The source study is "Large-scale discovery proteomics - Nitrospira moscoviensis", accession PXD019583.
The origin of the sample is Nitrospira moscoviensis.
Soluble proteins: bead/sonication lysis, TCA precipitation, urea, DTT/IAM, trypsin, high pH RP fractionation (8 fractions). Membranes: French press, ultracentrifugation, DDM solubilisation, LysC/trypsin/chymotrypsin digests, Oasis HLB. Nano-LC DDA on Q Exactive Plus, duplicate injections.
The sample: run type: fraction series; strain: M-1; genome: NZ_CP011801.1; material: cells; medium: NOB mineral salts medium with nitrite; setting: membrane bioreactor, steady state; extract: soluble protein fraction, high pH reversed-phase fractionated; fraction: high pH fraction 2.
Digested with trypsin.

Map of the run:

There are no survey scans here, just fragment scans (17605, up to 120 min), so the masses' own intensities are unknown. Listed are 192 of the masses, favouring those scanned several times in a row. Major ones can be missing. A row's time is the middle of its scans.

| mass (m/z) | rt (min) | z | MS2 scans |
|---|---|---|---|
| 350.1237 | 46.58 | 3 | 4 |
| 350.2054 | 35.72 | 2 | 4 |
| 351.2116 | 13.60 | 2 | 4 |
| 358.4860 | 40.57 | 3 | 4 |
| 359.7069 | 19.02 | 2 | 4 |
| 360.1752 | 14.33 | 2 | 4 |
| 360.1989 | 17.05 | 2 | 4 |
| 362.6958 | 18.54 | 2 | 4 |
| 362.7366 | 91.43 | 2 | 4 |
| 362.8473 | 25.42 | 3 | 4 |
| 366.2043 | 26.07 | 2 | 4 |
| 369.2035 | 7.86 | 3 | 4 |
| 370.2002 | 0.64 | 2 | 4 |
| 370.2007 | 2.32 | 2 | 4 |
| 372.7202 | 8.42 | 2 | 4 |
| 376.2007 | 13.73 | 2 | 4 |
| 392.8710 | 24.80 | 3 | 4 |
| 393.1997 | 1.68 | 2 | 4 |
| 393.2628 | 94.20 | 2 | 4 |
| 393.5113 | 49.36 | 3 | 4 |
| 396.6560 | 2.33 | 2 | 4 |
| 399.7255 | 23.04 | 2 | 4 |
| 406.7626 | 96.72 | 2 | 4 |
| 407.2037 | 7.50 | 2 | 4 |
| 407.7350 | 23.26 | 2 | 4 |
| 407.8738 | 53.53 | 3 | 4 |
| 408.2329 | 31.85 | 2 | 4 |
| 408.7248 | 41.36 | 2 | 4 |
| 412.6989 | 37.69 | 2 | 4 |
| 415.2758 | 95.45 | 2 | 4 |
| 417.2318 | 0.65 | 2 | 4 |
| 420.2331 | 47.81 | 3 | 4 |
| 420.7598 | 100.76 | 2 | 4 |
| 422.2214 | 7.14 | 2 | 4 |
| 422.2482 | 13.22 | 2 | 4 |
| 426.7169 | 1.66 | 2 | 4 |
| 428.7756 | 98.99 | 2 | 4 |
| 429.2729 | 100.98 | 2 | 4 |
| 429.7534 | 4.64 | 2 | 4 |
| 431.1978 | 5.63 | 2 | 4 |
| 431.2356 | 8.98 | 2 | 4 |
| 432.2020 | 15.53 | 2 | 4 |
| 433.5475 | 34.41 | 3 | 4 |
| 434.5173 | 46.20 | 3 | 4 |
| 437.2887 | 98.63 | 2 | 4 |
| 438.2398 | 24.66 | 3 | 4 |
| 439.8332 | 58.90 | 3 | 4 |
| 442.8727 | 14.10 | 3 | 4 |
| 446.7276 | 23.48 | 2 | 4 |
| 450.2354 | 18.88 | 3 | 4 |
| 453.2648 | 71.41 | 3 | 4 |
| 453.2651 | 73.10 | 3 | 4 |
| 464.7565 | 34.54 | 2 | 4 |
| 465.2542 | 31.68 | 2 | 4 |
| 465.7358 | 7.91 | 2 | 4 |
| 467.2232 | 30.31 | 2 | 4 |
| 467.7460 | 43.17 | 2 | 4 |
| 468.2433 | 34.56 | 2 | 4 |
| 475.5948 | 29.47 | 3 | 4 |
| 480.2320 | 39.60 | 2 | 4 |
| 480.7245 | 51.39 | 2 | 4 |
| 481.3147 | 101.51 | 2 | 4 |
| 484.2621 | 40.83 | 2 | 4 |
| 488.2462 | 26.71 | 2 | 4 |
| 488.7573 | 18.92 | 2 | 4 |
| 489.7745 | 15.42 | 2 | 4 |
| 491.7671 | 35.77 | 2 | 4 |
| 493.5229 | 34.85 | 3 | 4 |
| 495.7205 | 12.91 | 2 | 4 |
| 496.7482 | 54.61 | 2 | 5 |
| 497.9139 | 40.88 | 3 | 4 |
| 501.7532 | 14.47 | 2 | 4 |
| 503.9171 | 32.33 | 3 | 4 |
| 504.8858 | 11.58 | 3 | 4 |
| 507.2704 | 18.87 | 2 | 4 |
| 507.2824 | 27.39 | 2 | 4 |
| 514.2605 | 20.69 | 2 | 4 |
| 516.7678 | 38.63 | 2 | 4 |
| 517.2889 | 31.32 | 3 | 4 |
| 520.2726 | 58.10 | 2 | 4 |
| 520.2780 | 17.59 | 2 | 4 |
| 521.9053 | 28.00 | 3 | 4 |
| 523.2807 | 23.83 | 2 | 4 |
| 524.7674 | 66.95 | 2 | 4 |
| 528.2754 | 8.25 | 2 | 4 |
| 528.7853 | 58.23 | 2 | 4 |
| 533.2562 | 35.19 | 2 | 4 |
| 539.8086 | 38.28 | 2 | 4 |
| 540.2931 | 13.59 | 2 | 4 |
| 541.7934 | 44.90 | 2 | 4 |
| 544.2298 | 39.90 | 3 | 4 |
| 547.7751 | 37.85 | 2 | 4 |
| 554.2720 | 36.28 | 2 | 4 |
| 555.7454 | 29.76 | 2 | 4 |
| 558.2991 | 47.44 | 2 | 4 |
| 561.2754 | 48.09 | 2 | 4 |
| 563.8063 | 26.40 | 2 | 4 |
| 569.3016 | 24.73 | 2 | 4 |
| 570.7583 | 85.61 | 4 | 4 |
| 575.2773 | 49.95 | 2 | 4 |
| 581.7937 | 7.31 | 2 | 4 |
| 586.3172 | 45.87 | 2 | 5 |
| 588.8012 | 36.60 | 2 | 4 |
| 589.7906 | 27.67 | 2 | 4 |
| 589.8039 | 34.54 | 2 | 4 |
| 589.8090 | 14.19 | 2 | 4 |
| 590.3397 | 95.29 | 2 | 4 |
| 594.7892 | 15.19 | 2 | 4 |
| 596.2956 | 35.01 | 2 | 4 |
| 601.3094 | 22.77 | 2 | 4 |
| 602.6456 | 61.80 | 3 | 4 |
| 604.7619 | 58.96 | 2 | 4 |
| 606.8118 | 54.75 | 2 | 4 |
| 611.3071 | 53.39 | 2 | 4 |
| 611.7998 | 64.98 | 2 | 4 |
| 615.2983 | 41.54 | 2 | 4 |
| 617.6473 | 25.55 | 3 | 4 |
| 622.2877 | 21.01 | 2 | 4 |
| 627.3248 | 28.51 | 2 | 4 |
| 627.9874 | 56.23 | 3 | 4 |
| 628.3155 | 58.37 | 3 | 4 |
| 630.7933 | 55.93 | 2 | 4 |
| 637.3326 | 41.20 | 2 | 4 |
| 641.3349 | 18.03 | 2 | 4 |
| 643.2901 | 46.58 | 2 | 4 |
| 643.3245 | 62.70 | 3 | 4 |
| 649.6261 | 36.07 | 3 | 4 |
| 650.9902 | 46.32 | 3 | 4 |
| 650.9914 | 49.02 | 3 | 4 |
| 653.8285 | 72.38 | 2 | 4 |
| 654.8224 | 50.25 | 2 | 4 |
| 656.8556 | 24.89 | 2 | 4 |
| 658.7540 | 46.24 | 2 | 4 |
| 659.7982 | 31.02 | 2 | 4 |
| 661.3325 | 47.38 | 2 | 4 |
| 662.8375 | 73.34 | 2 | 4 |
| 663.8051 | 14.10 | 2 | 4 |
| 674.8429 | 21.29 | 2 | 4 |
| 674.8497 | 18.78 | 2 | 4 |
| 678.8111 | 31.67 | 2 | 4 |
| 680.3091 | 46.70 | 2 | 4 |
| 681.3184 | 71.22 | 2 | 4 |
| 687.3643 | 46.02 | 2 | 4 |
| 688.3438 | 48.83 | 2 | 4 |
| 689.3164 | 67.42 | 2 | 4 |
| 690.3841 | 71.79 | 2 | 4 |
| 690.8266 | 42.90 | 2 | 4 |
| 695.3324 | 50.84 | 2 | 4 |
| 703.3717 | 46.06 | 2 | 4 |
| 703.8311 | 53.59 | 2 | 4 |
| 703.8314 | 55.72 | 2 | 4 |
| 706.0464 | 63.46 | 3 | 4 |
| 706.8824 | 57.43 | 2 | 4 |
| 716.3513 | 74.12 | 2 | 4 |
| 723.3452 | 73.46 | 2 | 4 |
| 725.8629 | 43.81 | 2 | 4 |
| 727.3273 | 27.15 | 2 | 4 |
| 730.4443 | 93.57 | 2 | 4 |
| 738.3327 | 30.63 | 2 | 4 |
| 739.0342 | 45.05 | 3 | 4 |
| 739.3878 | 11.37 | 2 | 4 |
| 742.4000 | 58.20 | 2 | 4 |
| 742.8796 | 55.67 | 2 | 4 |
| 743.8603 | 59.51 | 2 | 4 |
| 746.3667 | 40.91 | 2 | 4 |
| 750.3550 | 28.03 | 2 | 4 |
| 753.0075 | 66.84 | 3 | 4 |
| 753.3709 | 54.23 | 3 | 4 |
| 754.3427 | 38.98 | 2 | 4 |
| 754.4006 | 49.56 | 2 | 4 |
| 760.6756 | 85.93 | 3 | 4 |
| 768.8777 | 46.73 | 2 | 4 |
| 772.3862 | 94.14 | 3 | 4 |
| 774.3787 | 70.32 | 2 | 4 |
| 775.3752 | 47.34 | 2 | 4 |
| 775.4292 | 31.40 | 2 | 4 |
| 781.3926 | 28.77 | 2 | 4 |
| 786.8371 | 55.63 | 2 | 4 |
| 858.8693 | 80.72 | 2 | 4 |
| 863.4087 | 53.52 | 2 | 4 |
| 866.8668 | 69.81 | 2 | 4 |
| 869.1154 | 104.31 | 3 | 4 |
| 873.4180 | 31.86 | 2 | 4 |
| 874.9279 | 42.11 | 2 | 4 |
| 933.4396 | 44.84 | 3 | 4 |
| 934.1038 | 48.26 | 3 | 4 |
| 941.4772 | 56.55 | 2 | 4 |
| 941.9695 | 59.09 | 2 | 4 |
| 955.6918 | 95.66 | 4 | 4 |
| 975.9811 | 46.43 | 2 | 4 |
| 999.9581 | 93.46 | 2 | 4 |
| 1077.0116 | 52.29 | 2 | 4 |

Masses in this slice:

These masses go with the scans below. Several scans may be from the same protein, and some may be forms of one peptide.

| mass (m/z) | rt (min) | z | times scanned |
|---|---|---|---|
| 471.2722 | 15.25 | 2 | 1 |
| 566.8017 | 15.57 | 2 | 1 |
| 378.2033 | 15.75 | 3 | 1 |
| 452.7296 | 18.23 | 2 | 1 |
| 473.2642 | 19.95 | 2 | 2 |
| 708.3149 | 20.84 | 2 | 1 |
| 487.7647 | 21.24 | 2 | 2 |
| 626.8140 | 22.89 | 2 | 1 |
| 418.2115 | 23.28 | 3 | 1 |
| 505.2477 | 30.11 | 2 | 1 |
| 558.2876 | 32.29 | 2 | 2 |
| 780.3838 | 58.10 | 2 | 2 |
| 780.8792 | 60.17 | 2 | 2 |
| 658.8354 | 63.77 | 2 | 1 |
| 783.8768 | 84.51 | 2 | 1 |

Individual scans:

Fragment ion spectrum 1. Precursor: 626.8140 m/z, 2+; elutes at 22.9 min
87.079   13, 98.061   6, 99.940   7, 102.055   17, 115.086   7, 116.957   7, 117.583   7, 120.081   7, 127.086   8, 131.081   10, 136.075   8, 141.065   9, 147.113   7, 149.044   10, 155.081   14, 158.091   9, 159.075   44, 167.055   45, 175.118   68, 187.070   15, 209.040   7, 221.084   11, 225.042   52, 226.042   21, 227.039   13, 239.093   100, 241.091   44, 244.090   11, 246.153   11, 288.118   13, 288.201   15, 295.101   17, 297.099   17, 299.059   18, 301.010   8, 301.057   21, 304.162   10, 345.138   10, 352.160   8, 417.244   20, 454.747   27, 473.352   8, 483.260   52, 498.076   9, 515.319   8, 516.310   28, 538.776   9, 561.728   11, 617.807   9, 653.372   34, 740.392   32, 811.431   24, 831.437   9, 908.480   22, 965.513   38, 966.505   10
Ions assigned: 175.118 [y1 +R]; 304.162 [y2 +E]; 417.244 [y3 +L]; 516.310 [y4 +V]; 653.372 [y5 +H]; 740.392 [y6 +S]; 811.431 [y7 +A]; 908.480 [y8 +P]; 454.747 [y8 2+]; 965.513 [y9 +G]; 483.260 [y9 2+]; 159.075 [b2 +TG]; 288.118 [b3 +E]; 345.138 [b4 +G]; 158.091 [y1-NH3]; 538.776 [y10-H2O 2+]; 141.065 [b2-H2O]; 131.081 [a2]; 617.807 [p-H2O 2+]; 127.086 [int. GP-CO]; 155.081 [int. GP]; 187.070 [int. GE]; 244.090 [int. GEG]; 102.055 [immonium E]
Match: TGEGPASHVLER (secure, 99%)

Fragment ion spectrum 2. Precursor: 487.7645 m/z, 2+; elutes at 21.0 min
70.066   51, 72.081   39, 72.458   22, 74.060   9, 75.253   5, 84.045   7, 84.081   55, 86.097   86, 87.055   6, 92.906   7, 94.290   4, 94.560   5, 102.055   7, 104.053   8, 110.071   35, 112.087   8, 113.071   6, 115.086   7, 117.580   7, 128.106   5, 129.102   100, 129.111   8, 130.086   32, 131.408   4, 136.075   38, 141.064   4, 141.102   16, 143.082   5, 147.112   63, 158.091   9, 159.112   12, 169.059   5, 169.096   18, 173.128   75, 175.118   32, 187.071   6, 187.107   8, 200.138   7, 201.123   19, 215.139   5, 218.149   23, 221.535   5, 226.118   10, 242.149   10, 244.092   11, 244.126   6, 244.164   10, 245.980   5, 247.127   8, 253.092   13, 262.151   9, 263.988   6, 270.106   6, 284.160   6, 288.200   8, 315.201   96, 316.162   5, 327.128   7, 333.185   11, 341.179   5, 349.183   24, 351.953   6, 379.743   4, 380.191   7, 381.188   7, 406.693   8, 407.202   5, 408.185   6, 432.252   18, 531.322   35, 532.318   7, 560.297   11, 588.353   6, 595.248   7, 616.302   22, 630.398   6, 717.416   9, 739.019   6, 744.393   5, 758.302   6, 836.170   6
Ions assigned: 175.118 [y1 +R]; 333.185 [y3 +TG]; 432.252 [y4 +V]; 531.322 [y5 +V]; 630.398 [y6 +V]; 717.416 [y7 +S]; 187.071 [b2 +EG]; 158.091 [y1-NH3]; 316.162 [y3-NH3]; 169.059 [b2-H2O]; 327.128 [b4-H2O]; 102.055 [a1]; 72.081 [immonium V]; 74.060 [immonium T]; 84.045 [immonium E-H2O]; 112.087 [immonium R-NH3]
Match: EGASVVVTGR (probable, 90%)

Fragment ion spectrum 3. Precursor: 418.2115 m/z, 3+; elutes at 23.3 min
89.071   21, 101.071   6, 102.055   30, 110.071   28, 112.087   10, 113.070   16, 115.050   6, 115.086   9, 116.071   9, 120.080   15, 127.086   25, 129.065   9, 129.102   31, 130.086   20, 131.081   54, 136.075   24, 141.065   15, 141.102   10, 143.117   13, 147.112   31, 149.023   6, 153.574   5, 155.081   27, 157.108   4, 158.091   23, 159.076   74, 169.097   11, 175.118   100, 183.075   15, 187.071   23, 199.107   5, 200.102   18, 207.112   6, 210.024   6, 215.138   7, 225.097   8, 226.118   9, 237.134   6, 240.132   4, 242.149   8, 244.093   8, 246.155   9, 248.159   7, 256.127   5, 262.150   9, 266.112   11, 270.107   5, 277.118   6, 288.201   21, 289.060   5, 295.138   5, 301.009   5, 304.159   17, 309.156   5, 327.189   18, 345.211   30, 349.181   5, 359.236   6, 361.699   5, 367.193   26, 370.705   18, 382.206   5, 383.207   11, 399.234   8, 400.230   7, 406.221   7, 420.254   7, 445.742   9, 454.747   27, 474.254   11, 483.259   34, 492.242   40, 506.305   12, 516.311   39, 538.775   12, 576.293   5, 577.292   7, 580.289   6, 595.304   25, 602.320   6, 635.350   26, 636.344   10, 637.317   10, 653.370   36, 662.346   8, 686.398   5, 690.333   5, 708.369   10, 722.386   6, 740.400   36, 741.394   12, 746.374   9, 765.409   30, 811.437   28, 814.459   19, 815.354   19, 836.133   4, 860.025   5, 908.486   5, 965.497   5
The same neutral mass as scan 1, in a different charge state and at about the same time. Shared peaks include that scan's y2, y4, y5, y6, y7, y8, y8 2+ and y9 2+.
Ions assigned: 175.118 [y1 +R]; 304.159 [y2 +E]; 516.311 [y4 +VL]; 653.370 [y5 +H]; 327.189 [y5 2+]; 740.400 [y6 +S]; 370.705 [y6 2+]; 811.437 [y7 +A]; 406.221 [y7 2+]; 908.486 [y8 +P]; 454.747 [y8 2+]; 483.259 [y9 2+ +G]; 576.293 [y11 2+ +GE]; 159.076 [b2 +TG]; 157.108 [y1-H2O]; 158.091 [y1-NH3]; 399.234 [y3-H2O]; 636.344 [y5-NH3]; 722.386 [y6-H2O]; 361.699 [y6-H2O 2+]; 445.742 [y8-H2O 2+]; 474.254 [y9-H2O 2+]; 538.775 [y10-H2O 2+]; 141.065 [b2-H2O]; 270.107 [b3-H2O]; 131.081 [a2]; 127.086 [int. GP-CO]; 141.102 [int. PA-CO]; 155.081 [int. GP]; 169.097 [int. PA]; 187.071 [int. GE]; 225.097 [int. SH]; 226.118 [int. GPA]; 237.134 [int. HV]; 244.093 [int. GEG]; 256.127 [int. PAS]; 102.055 [immonium E]; 110.071 [immonium H]; 112.087 [immonium R-NH3]
Match: TGEGPASHVLER (secure, 99%)

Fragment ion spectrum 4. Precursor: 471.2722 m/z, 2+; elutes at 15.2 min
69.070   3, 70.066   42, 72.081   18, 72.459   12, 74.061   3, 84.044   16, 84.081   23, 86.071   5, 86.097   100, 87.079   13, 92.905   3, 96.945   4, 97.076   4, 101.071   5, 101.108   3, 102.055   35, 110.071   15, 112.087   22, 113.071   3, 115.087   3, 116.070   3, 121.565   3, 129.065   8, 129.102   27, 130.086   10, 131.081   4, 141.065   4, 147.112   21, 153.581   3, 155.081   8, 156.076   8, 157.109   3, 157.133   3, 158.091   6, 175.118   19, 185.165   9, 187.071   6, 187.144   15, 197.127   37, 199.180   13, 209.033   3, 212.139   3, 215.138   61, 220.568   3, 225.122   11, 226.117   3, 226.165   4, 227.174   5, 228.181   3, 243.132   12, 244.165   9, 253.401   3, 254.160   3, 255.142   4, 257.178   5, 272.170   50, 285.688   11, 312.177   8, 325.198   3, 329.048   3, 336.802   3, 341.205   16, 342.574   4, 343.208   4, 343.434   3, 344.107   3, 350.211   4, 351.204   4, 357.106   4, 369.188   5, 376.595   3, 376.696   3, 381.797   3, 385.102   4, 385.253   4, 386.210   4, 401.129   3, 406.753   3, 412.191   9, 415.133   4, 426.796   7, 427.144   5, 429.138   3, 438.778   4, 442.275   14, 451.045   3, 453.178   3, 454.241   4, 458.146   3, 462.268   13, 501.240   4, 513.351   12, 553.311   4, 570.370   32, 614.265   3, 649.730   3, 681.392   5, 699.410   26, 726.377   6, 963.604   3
Ions assigned: 147.112 [y1 +K]; 513.351 [y4 +PLR]; 257.178 [y4 2+]; 570.370 [y5 +G]; 285.688 [y5 2+]; 699.410 [y6 +E]; 350.211 [y6 2+]; 406.753 [y7 2+ +L]; 243.132 [b2 +EL]; 129.102 [y1-H2O]; 130.086 [y1-NH3]; 341.205 [y6-H2O 2+]; 225.122 [b2-H2O]; 102.055 [a1]; 215.138 [a2]; 462.268 [p-H2O 2+]; 155.081 [int. GP]; 187.071 [int. EG]; 70.066 [immonium P]; 84.044 [immonium E-H2O]; 84.081 [immonium K-NH3]; 86.097 [immonium L/I]; 101.108 [immonium K]; 112.087 [immonium R-NH3]
Match: ELEGPLRK (probable, 95%)

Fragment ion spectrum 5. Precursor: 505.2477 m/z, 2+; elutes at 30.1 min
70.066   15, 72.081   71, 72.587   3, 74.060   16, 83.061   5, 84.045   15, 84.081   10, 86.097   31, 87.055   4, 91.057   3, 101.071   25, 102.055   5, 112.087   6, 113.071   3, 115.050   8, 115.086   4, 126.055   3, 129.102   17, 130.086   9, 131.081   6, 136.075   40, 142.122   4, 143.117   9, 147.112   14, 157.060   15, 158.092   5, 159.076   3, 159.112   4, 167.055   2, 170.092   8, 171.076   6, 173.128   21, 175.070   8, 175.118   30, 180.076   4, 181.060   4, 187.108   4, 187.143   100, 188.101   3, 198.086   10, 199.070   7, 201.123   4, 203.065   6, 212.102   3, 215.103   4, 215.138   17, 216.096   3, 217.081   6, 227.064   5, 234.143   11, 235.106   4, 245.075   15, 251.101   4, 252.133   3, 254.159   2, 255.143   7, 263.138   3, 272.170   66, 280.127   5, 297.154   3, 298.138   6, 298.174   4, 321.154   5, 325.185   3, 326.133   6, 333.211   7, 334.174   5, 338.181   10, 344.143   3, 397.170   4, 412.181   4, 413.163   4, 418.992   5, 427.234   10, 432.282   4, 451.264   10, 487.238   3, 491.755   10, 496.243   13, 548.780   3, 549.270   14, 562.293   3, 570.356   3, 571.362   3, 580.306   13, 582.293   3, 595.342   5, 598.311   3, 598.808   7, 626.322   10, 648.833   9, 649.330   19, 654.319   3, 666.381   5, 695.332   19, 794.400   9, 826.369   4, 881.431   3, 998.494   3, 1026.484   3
Ions assigned: 175.118 [y1 +R]; 338.181 [y2 +Y]; 451.264 [y3 +I]; 580.306 [y4 +E]; 695.332 [y5 +D]; 794.400 [y6 +V]; 881.431 [y7 +S]; 216.096 [b2 +QS]; 158.092 [y1-NH3]; 321.154 [y2-NH3]; 562.293 [y4-H2O]; 198.086 [b2-H2O]; 199.070 [b2-NH3]; 297.154 [b3-H2O]; 298.138 [b3-NH3]; 412.181 [b4-H2O]; 413.163 [b4-NH3]; 101.071 [a1]; 188.101 [a2]; 496.243 [p-H2O 2+]; 72.081 [immonium V]; 84.045 [immonium E-H2O]; 86.097 [immonium L/I]; 102.055 [immonium E]; 112.087 [immonium R-NH3]; 136.075 [immonium Y]
Match: QSVDEIYR (secure, 99%)
Probable second peptide in the scan: EDVAYVVSK/2 at m/z 505.26, with 147.112 [y1]; 234.143 [y2]; 245.075 [b2]; 333.211 [y3]; 344.143 [b3]; 432.282 [y4]; 595.342 [y5]; 666.381 [y6]

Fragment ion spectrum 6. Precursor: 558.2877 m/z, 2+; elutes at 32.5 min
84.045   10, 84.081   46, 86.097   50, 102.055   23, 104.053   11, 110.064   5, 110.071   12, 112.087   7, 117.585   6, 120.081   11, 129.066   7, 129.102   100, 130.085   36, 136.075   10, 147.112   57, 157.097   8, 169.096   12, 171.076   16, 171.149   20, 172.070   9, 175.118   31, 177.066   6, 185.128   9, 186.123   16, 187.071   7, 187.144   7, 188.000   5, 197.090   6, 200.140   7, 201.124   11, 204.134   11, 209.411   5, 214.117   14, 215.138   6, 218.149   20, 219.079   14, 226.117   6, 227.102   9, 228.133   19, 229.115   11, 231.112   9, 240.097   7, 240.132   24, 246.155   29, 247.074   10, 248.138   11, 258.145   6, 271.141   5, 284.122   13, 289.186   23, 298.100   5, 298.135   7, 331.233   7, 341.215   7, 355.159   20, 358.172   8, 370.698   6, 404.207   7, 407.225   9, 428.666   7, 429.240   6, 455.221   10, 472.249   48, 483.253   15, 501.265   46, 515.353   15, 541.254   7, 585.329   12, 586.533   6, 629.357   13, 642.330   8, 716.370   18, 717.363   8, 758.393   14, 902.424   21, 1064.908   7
Ions assigned: 147.112 [y1 +K]; 218.149 [y2 +A]; 289.186 [y3 +A]; 404.207 [y4 +D]; 501.265 [y5 +P]; 629.357 [y6 +K]; 758.393 [y7 +E]; 429.240 [y8 2+ +V]; 358.172 [b3 +[Gln->pyro-Glu]-QFV]; 129.102 [y1-H2O]; 130.085 [y1-NH3]; 200.140 [y2-H2O]; 201.124 [y2-NH3]; 483.253 [y5-H2O]; 370.698 [y7-H2O 2+]; 84.045 [a1]; 231.112 [a2]; 284.122 [int. PDA]; 355.159 [int. PDAA]; 84.081 [immonium K-NH3]; 102.055 [immonium E]; 120.081 [immonium F]
Match: [Gln->pyro-Glu]-QFVEKPDAAK (secure, 99%)

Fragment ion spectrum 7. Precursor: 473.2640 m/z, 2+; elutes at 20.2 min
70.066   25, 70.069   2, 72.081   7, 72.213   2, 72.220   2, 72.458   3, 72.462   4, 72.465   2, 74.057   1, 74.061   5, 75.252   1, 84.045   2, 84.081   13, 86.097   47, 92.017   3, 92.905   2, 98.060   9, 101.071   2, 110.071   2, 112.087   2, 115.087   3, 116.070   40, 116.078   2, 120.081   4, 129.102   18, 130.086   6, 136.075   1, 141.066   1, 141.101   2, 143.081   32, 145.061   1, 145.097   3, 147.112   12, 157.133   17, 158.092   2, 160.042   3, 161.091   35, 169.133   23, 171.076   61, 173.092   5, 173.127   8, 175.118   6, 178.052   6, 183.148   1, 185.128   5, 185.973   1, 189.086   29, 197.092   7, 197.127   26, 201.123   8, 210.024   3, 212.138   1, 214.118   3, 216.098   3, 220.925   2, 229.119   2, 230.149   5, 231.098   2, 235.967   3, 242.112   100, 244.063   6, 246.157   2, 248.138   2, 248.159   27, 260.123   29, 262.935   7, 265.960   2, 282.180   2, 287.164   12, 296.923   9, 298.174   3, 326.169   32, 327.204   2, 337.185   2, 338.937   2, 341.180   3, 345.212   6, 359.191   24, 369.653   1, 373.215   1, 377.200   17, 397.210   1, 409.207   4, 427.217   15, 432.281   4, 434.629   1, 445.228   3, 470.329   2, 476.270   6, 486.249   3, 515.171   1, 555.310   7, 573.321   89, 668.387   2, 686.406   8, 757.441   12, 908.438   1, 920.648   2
Ions assigned: 147.112 [y1 +K]; 248.159 [y2 +T]; 377.200 [y3 +E]; 476.270 [y4 +V]; 573.321 [y5 +P]; 287.164 [y5 2+]; 686.406 [y6 +I]; 757.441 [y7 +A]; 189.086 [b2 +ST]; 260.123 [b3 +A]; 129.102 [y1-H2O]; 130.086 [y1-NH3]; 230.149 [y2-H2O]; 359.191 [y3-H2O]; 555.310 [y5-H2O]; 171.076 [b2-H2O]; 242.112 [b3-H2O]; 161.091 [a2]; 145.097 [int. TA-CO]; 157.133 [int. AI-CO]; 169.133 [int. PV-CO]; 173.092 [int. TA]; 185.128 [int. AI]; 197.127 [int. PV]; 201.123 [int. VE-CO]; 229.119 [int. VE]; 231.098 [int. ET]; 282.180 [int. AIP]; 326.169 [int. PVE]; 427.217 [int. PVET]; 70.066 [immonium P]; 72.081 [immonium V]; 74.061 [immonium T]; 84.045 [immonium E-H2O]; 84.081 [immonium K-NH3]; 86.097 [immonium L/I]
Match: STAIPVETK (secure, 99%)

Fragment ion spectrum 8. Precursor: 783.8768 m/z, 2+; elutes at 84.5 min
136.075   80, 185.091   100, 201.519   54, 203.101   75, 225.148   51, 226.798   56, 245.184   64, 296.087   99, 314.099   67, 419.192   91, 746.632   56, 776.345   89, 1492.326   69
Ions assigned: 245.184 [y2 +LI]; 203.101 [b2 +TT]; 185.091 [b2-H2O]; 419.192 [int. PTYG]; 136.075 [immonium Y]
Match: TTAGEPTYGIEDSLI (uncertain, 60%)

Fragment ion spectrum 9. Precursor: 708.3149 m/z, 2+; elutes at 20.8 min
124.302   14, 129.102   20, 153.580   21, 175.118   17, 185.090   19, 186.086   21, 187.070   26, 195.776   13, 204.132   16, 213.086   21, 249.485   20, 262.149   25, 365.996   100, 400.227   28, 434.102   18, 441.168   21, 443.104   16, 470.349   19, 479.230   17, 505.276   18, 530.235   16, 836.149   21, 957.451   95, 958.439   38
Ions assigned: 175.118 [y1 +R]; 400.227 [y3 +PQ]; 957.451 [y8]; 479.230 [y8 2+]; 187.070 [b2 +GE]; 441.168 [b6-H2O]
Match: GEGSGAPSNQMPQR (favoured, 70%)

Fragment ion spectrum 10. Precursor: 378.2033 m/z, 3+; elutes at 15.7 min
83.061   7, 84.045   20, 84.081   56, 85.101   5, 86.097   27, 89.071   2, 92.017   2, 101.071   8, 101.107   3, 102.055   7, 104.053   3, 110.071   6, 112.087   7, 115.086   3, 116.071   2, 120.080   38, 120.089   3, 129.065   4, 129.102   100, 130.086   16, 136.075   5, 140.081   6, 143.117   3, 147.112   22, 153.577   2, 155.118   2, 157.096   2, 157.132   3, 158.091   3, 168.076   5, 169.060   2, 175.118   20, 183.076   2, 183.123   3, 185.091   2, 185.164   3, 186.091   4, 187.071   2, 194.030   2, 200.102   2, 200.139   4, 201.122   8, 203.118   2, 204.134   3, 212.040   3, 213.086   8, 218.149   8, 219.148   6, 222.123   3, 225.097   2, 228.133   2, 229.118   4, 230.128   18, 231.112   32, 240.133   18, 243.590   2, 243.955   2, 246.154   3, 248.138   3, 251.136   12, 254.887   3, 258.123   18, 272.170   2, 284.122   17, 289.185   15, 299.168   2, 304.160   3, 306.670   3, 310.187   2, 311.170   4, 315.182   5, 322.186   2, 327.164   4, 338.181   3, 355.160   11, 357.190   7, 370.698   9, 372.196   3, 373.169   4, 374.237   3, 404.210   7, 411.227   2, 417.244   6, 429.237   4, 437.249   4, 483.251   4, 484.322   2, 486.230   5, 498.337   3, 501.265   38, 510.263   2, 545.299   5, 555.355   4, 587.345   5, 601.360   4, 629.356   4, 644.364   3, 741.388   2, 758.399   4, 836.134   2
Against scan 6, this peptide measures about 17.03 Da heavier. Recurring here: scan 6's y1, y2, y3, y4, y5, y6, y7 and y8 2+.
Ions assigned: 147.112 [y1 +K]; 218.149 [y2 +A]; 289.185 [y3 +A]; 404.210 [y4 +D]; 501.265 [y5 +P]; 251.136 [y5 2+]; 629.356 [y6 +K]; 315.182 [y6 2+]; 758.399 [y7 +E]; 429.237 [y8 2+ +V]; 129.102 [y1-H2O]; 130.086 [y1-NH3]; 200.139 [y2-H2O]; 201.122 [y2-NH3]; 483.251 [y5-H2O]; 306.670 [y6-NH3 2+]; 370.698 [y7-H2O 2+]; 258.123 [b2-H2O]; 357.190 [b3-H2O]; 486.230 [b4-H2O]; 101.071 [a1]; 248.138 [a2]; 372.196 [p-H2O 3+]; 284.122 [int. PDA]; 355.160 [int. PDAA]; 84.045 [immonium E-H2O]; 84.081 [immonium K-NH3]; 101.107 [immonium K]; 102.055 [immonium E]; 120.080 [immonium F]
Match: QFVEKPDAAK (secure, 99%)

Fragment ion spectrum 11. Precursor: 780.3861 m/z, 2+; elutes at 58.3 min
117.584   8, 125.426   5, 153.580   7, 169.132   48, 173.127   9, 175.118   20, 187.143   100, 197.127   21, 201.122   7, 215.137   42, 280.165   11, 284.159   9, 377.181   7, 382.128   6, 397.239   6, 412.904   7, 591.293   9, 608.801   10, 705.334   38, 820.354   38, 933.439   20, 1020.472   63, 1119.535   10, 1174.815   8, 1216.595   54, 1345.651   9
Ions assigned: 175.118 [y1 +R]; 591.293 [y5]; 705.334 [y6 +N]; 820.354 [y7 +D]; 933.439 [y8 +I]; 1020.472 [y9 +S]; 1119.535 [y10 +V]; 1216.595 [y11 +P]; 608.801 [y11 2+]; 1345.651 [y12 +E]; 215.137 [b2 +TI]; 197.127 [b2-H2O]; 187.143 [a2]; 173.127 [int. SI-CO]; 201.122 [int. SI]; 284.159 [int. PVS]
Match: TIEPVSIDNGVMER (secure, 99%)

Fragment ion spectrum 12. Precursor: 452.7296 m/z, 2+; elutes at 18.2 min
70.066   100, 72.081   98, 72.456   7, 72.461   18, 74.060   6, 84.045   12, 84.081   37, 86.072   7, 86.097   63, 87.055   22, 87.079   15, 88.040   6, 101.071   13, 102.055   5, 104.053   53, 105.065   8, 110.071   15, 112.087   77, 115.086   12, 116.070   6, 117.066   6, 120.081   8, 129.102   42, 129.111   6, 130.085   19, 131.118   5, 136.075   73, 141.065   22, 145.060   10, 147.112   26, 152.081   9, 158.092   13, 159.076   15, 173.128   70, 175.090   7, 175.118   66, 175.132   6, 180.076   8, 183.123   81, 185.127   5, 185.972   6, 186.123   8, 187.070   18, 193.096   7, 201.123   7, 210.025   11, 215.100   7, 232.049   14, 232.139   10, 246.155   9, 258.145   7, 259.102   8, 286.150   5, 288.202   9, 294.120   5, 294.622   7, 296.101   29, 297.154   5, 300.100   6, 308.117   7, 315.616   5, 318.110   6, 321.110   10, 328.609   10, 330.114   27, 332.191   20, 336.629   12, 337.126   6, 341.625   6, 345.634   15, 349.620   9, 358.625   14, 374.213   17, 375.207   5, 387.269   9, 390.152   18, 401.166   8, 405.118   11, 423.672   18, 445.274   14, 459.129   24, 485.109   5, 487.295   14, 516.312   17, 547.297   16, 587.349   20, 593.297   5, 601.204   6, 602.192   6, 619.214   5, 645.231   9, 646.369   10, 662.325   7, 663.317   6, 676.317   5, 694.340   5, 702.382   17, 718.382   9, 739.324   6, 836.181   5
Ions assigned: 147.112 [y1 +K]; 332.191 [y3 +GQ]; 445.274 [y4 +I]; 516.312 [y5 +A]; 587.349 [y6 +A]; 718.382 [y7 +M]; 187.070 [b2 +AD]; 318.110 [b3 +M]; 129.102 [y1-H2O]; 130.085 [y1-NH3]; 258.145 [y2-NH3]; 300.100 [b3-H2O]; 159.076 [a2]; 84.045 [immonium Q-NH3]; 84.081 [immonium K-NH3]; 86.097 [immonium L/I]; 88.040 [immonium D]; 101.071 [immonium Q]; 104.053 [immonium M]
Match: ADMAAIGQK (probable, 90%)

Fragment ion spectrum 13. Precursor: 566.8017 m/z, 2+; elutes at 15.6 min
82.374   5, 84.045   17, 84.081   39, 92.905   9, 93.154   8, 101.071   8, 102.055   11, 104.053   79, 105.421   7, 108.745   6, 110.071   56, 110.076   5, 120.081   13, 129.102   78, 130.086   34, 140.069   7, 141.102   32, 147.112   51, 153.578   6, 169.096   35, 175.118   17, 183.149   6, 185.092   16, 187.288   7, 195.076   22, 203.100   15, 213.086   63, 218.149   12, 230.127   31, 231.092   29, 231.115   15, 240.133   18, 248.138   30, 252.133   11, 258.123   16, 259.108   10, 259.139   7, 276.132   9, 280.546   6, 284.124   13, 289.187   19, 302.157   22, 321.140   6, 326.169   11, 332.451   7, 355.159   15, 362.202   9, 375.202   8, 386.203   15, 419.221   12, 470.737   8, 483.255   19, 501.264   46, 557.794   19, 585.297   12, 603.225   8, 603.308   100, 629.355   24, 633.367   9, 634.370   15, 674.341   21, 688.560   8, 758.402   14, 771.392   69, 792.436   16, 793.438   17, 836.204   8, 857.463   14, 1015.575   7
The same neutral mass as scan 10, in a different charge state and at about the same time. Shared peaks include scan 10's y1, y2, y3, y5, y6 and y7.
Ions assigned: 147.112 [y1 +K]; 218.149 [y2 +A]; 289.187 [y3 +A]; 501.264 [y5 +PD]; 629.355 [y6 +K]; 758.402 [y7 +E]; 857.463 [y8 +V]; 276.132 [b2 +QF]; 375.202 [b3 +V]; 129.102 [y1-H2O]; 130.086 [y1-NH3]; 386.203 [y4-H2O]; 483.255 [y5-H2O]; 258.123 [b2-H2O]; 259.108 [b2-NH3]; 101.071 [a1]; 248.138 [a2]; 557.794 [p-H2O 2+]; 284.124 [int. PDA]; 355.159 [int. PDAA]; 84.045 [immonium E-H2O]; 84.081 [immonium K-NH3]; 102.055 [immonium E]; 120.081 [immonium F]
Match: QFVEKPDAAK (secure, 99%)
Probable second peptide in the scan: ETMPAPSGSGAK/2 at m/z 566.76, with 362.202 [y4]; 419.221 [y5]; 603.308 [y7]; 674.341 [y8]; 771.392 [y9]

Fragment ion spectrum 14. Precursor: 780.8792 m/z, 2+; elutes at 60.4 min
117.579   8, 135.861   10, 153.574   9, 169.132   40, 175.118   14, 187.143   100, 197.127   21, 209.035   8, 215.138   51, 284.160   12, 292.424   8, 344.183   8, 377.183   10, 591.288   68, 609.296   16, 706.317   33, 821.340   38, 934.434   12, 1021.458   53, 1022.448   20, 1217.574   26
Relative to scan 11, this peptide measures about 0.99 Da heavier. The peaks in common include that scan's b2, y1 and y5. Shifted by that mass: that scan's y6 to 706.317, y7 to 821.340, y8 to 934.434, y9 to 1021.458, y11 to 1217.574.
Ions assigned: 175.118 [y1 +R]; 591.288 [y5]; 706.317 [y6 +N[Deamidated]]; 821.340 [y7 +D]; 934.434 [y8 +I]; 1021.458 [y9 +S]; 1217.574 [y11 +PV]; 609.296 [y11 2+]; 215.138 [b2 +TI]; 344.183 [b3 +E]; 197.127 [b2-H2O]; 187.143 [a2]; 284.160 [int. PVS]
Match: TIEPVSIDN[Deamidated]GVMER (secure, 99%)

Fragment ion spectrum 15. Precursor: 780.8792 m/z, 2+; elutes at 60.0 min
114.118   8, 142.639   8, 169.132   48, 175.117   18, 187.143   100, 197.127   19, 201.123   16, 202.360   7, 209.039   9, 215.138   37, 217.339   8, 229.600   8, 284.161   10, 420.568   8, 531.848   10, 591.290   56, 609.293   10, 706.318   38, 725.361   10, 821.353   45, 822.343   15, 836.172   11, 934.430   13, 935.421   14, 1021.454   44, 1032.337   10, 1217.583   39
Same precursor as scan 14 and at about the same time. Recurring here: that scan's y1, y5, y6, y7, y8, y9, y11 and y11 2+.
Ions assigned: 175.117 [y1 +R]; 591.290 [y5]; 706.318 [y6 +N[Deamidated]]; 821.353 [y7 +D]; 934.430 [y8 +I]; 1021.454 [y9 +S]; 1217.583 [y11 +PV]; 609.293 [y11 2+]; 215.138 [b2 +TI]; 197.127 [b2-H2O]; 187.143 [a2]; 201.123 [int. SI]; 284.161 [int. PVS]
Match: TIEPVSIDN[Deamidated]GVMER (secure, 99%)

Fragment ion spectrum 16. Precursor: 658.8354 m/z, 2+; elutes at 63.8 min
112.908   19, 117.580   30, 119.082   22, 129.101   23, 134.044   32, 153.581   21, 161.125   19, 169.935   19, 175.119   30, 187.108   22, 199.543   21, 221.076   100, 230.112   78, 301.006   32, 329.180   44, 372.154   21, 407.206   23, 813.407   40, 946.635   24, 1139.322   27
Ions assigned: 134.044 [y1 +D]; 221.076 [y2 +S]; 230.112 [b2 +TQ]; 329.180 [b3 +V]; 813.407 [b8]; 187.108 [int. VS]
Match: TQVLDAGQLAVSD (probable, 90%)

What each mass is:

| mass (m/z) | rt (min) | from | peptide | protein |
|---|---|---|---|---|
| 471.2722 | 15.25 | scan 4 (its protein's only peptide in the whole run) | ELEGPLRK | ATPase (AAA+ superfamily) (A0A0K2GH46) (rests on one peptide) |
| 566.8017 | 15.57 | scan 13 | QFVEKPDAAK | cpsB |
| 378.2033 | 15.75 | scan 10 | QFVEKPDAAK | cpsB |
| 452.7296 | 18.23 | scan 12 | ADMAAIGQK | Putative Cytochrome c (A0A0K2G8I9) |
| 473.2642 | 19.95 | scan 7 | STAIPVETK | cpsB |
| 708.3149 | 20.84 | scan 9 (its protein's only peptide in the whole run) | GEGSGAPSNQMPQR (uncertain) | DUF3106 domain-containing protein (A0A0K2GK07), if the peptide is right (rests on one peptide) |
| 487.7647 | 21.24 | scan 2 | EGASVVVTGR | fabG |
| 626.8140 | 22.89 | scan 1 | TGEGPASHVLER | RDD domain-containing protein (A0A0K2G9M6) |
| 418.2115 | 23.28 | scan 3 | TGEGPASHVLER | RDD domain-containing protein (A0A0K2G9M6) |
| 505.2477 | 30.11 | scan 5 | QSVDEIYR | cpsB |
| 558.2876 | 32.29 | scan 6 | [Gln->pyro-Glu]-QFVEKPDAAK | cpsB |
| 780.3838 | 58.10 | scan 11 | TIEPVSIDNGVMER | cpsB |
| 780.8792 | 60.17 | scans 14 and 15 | TIEPVSIDN[Deamidated]GVMER | cpsB |
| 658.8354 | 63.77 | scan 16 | TQVLDAGQLAVSD | RDD domain-containing protein (A0A0K2G9M6) |
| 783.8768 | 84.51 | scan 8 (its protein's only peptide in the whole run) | TTAGEPTYGIEDSLI (uncertain) | treS, if the peptide is right (rests on one peptide) |

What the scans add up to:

- Scans 1, 3 and 16: 2 peptides of RDD domain-containing protein (NITMOv2_0867, A0A0K2G9M6). These scans cover residues 2-13 and 140-152 of its 152 residues.
- Scans 5, 6, 7, 10, 11, 13, 14 and 15: 4 peptides of mannose-1-phosphate guanylyltransferase (cpsB, A0A0K2GG84). These scans cover residues 226-235, 288-309 and 478-486 of its 525 residues.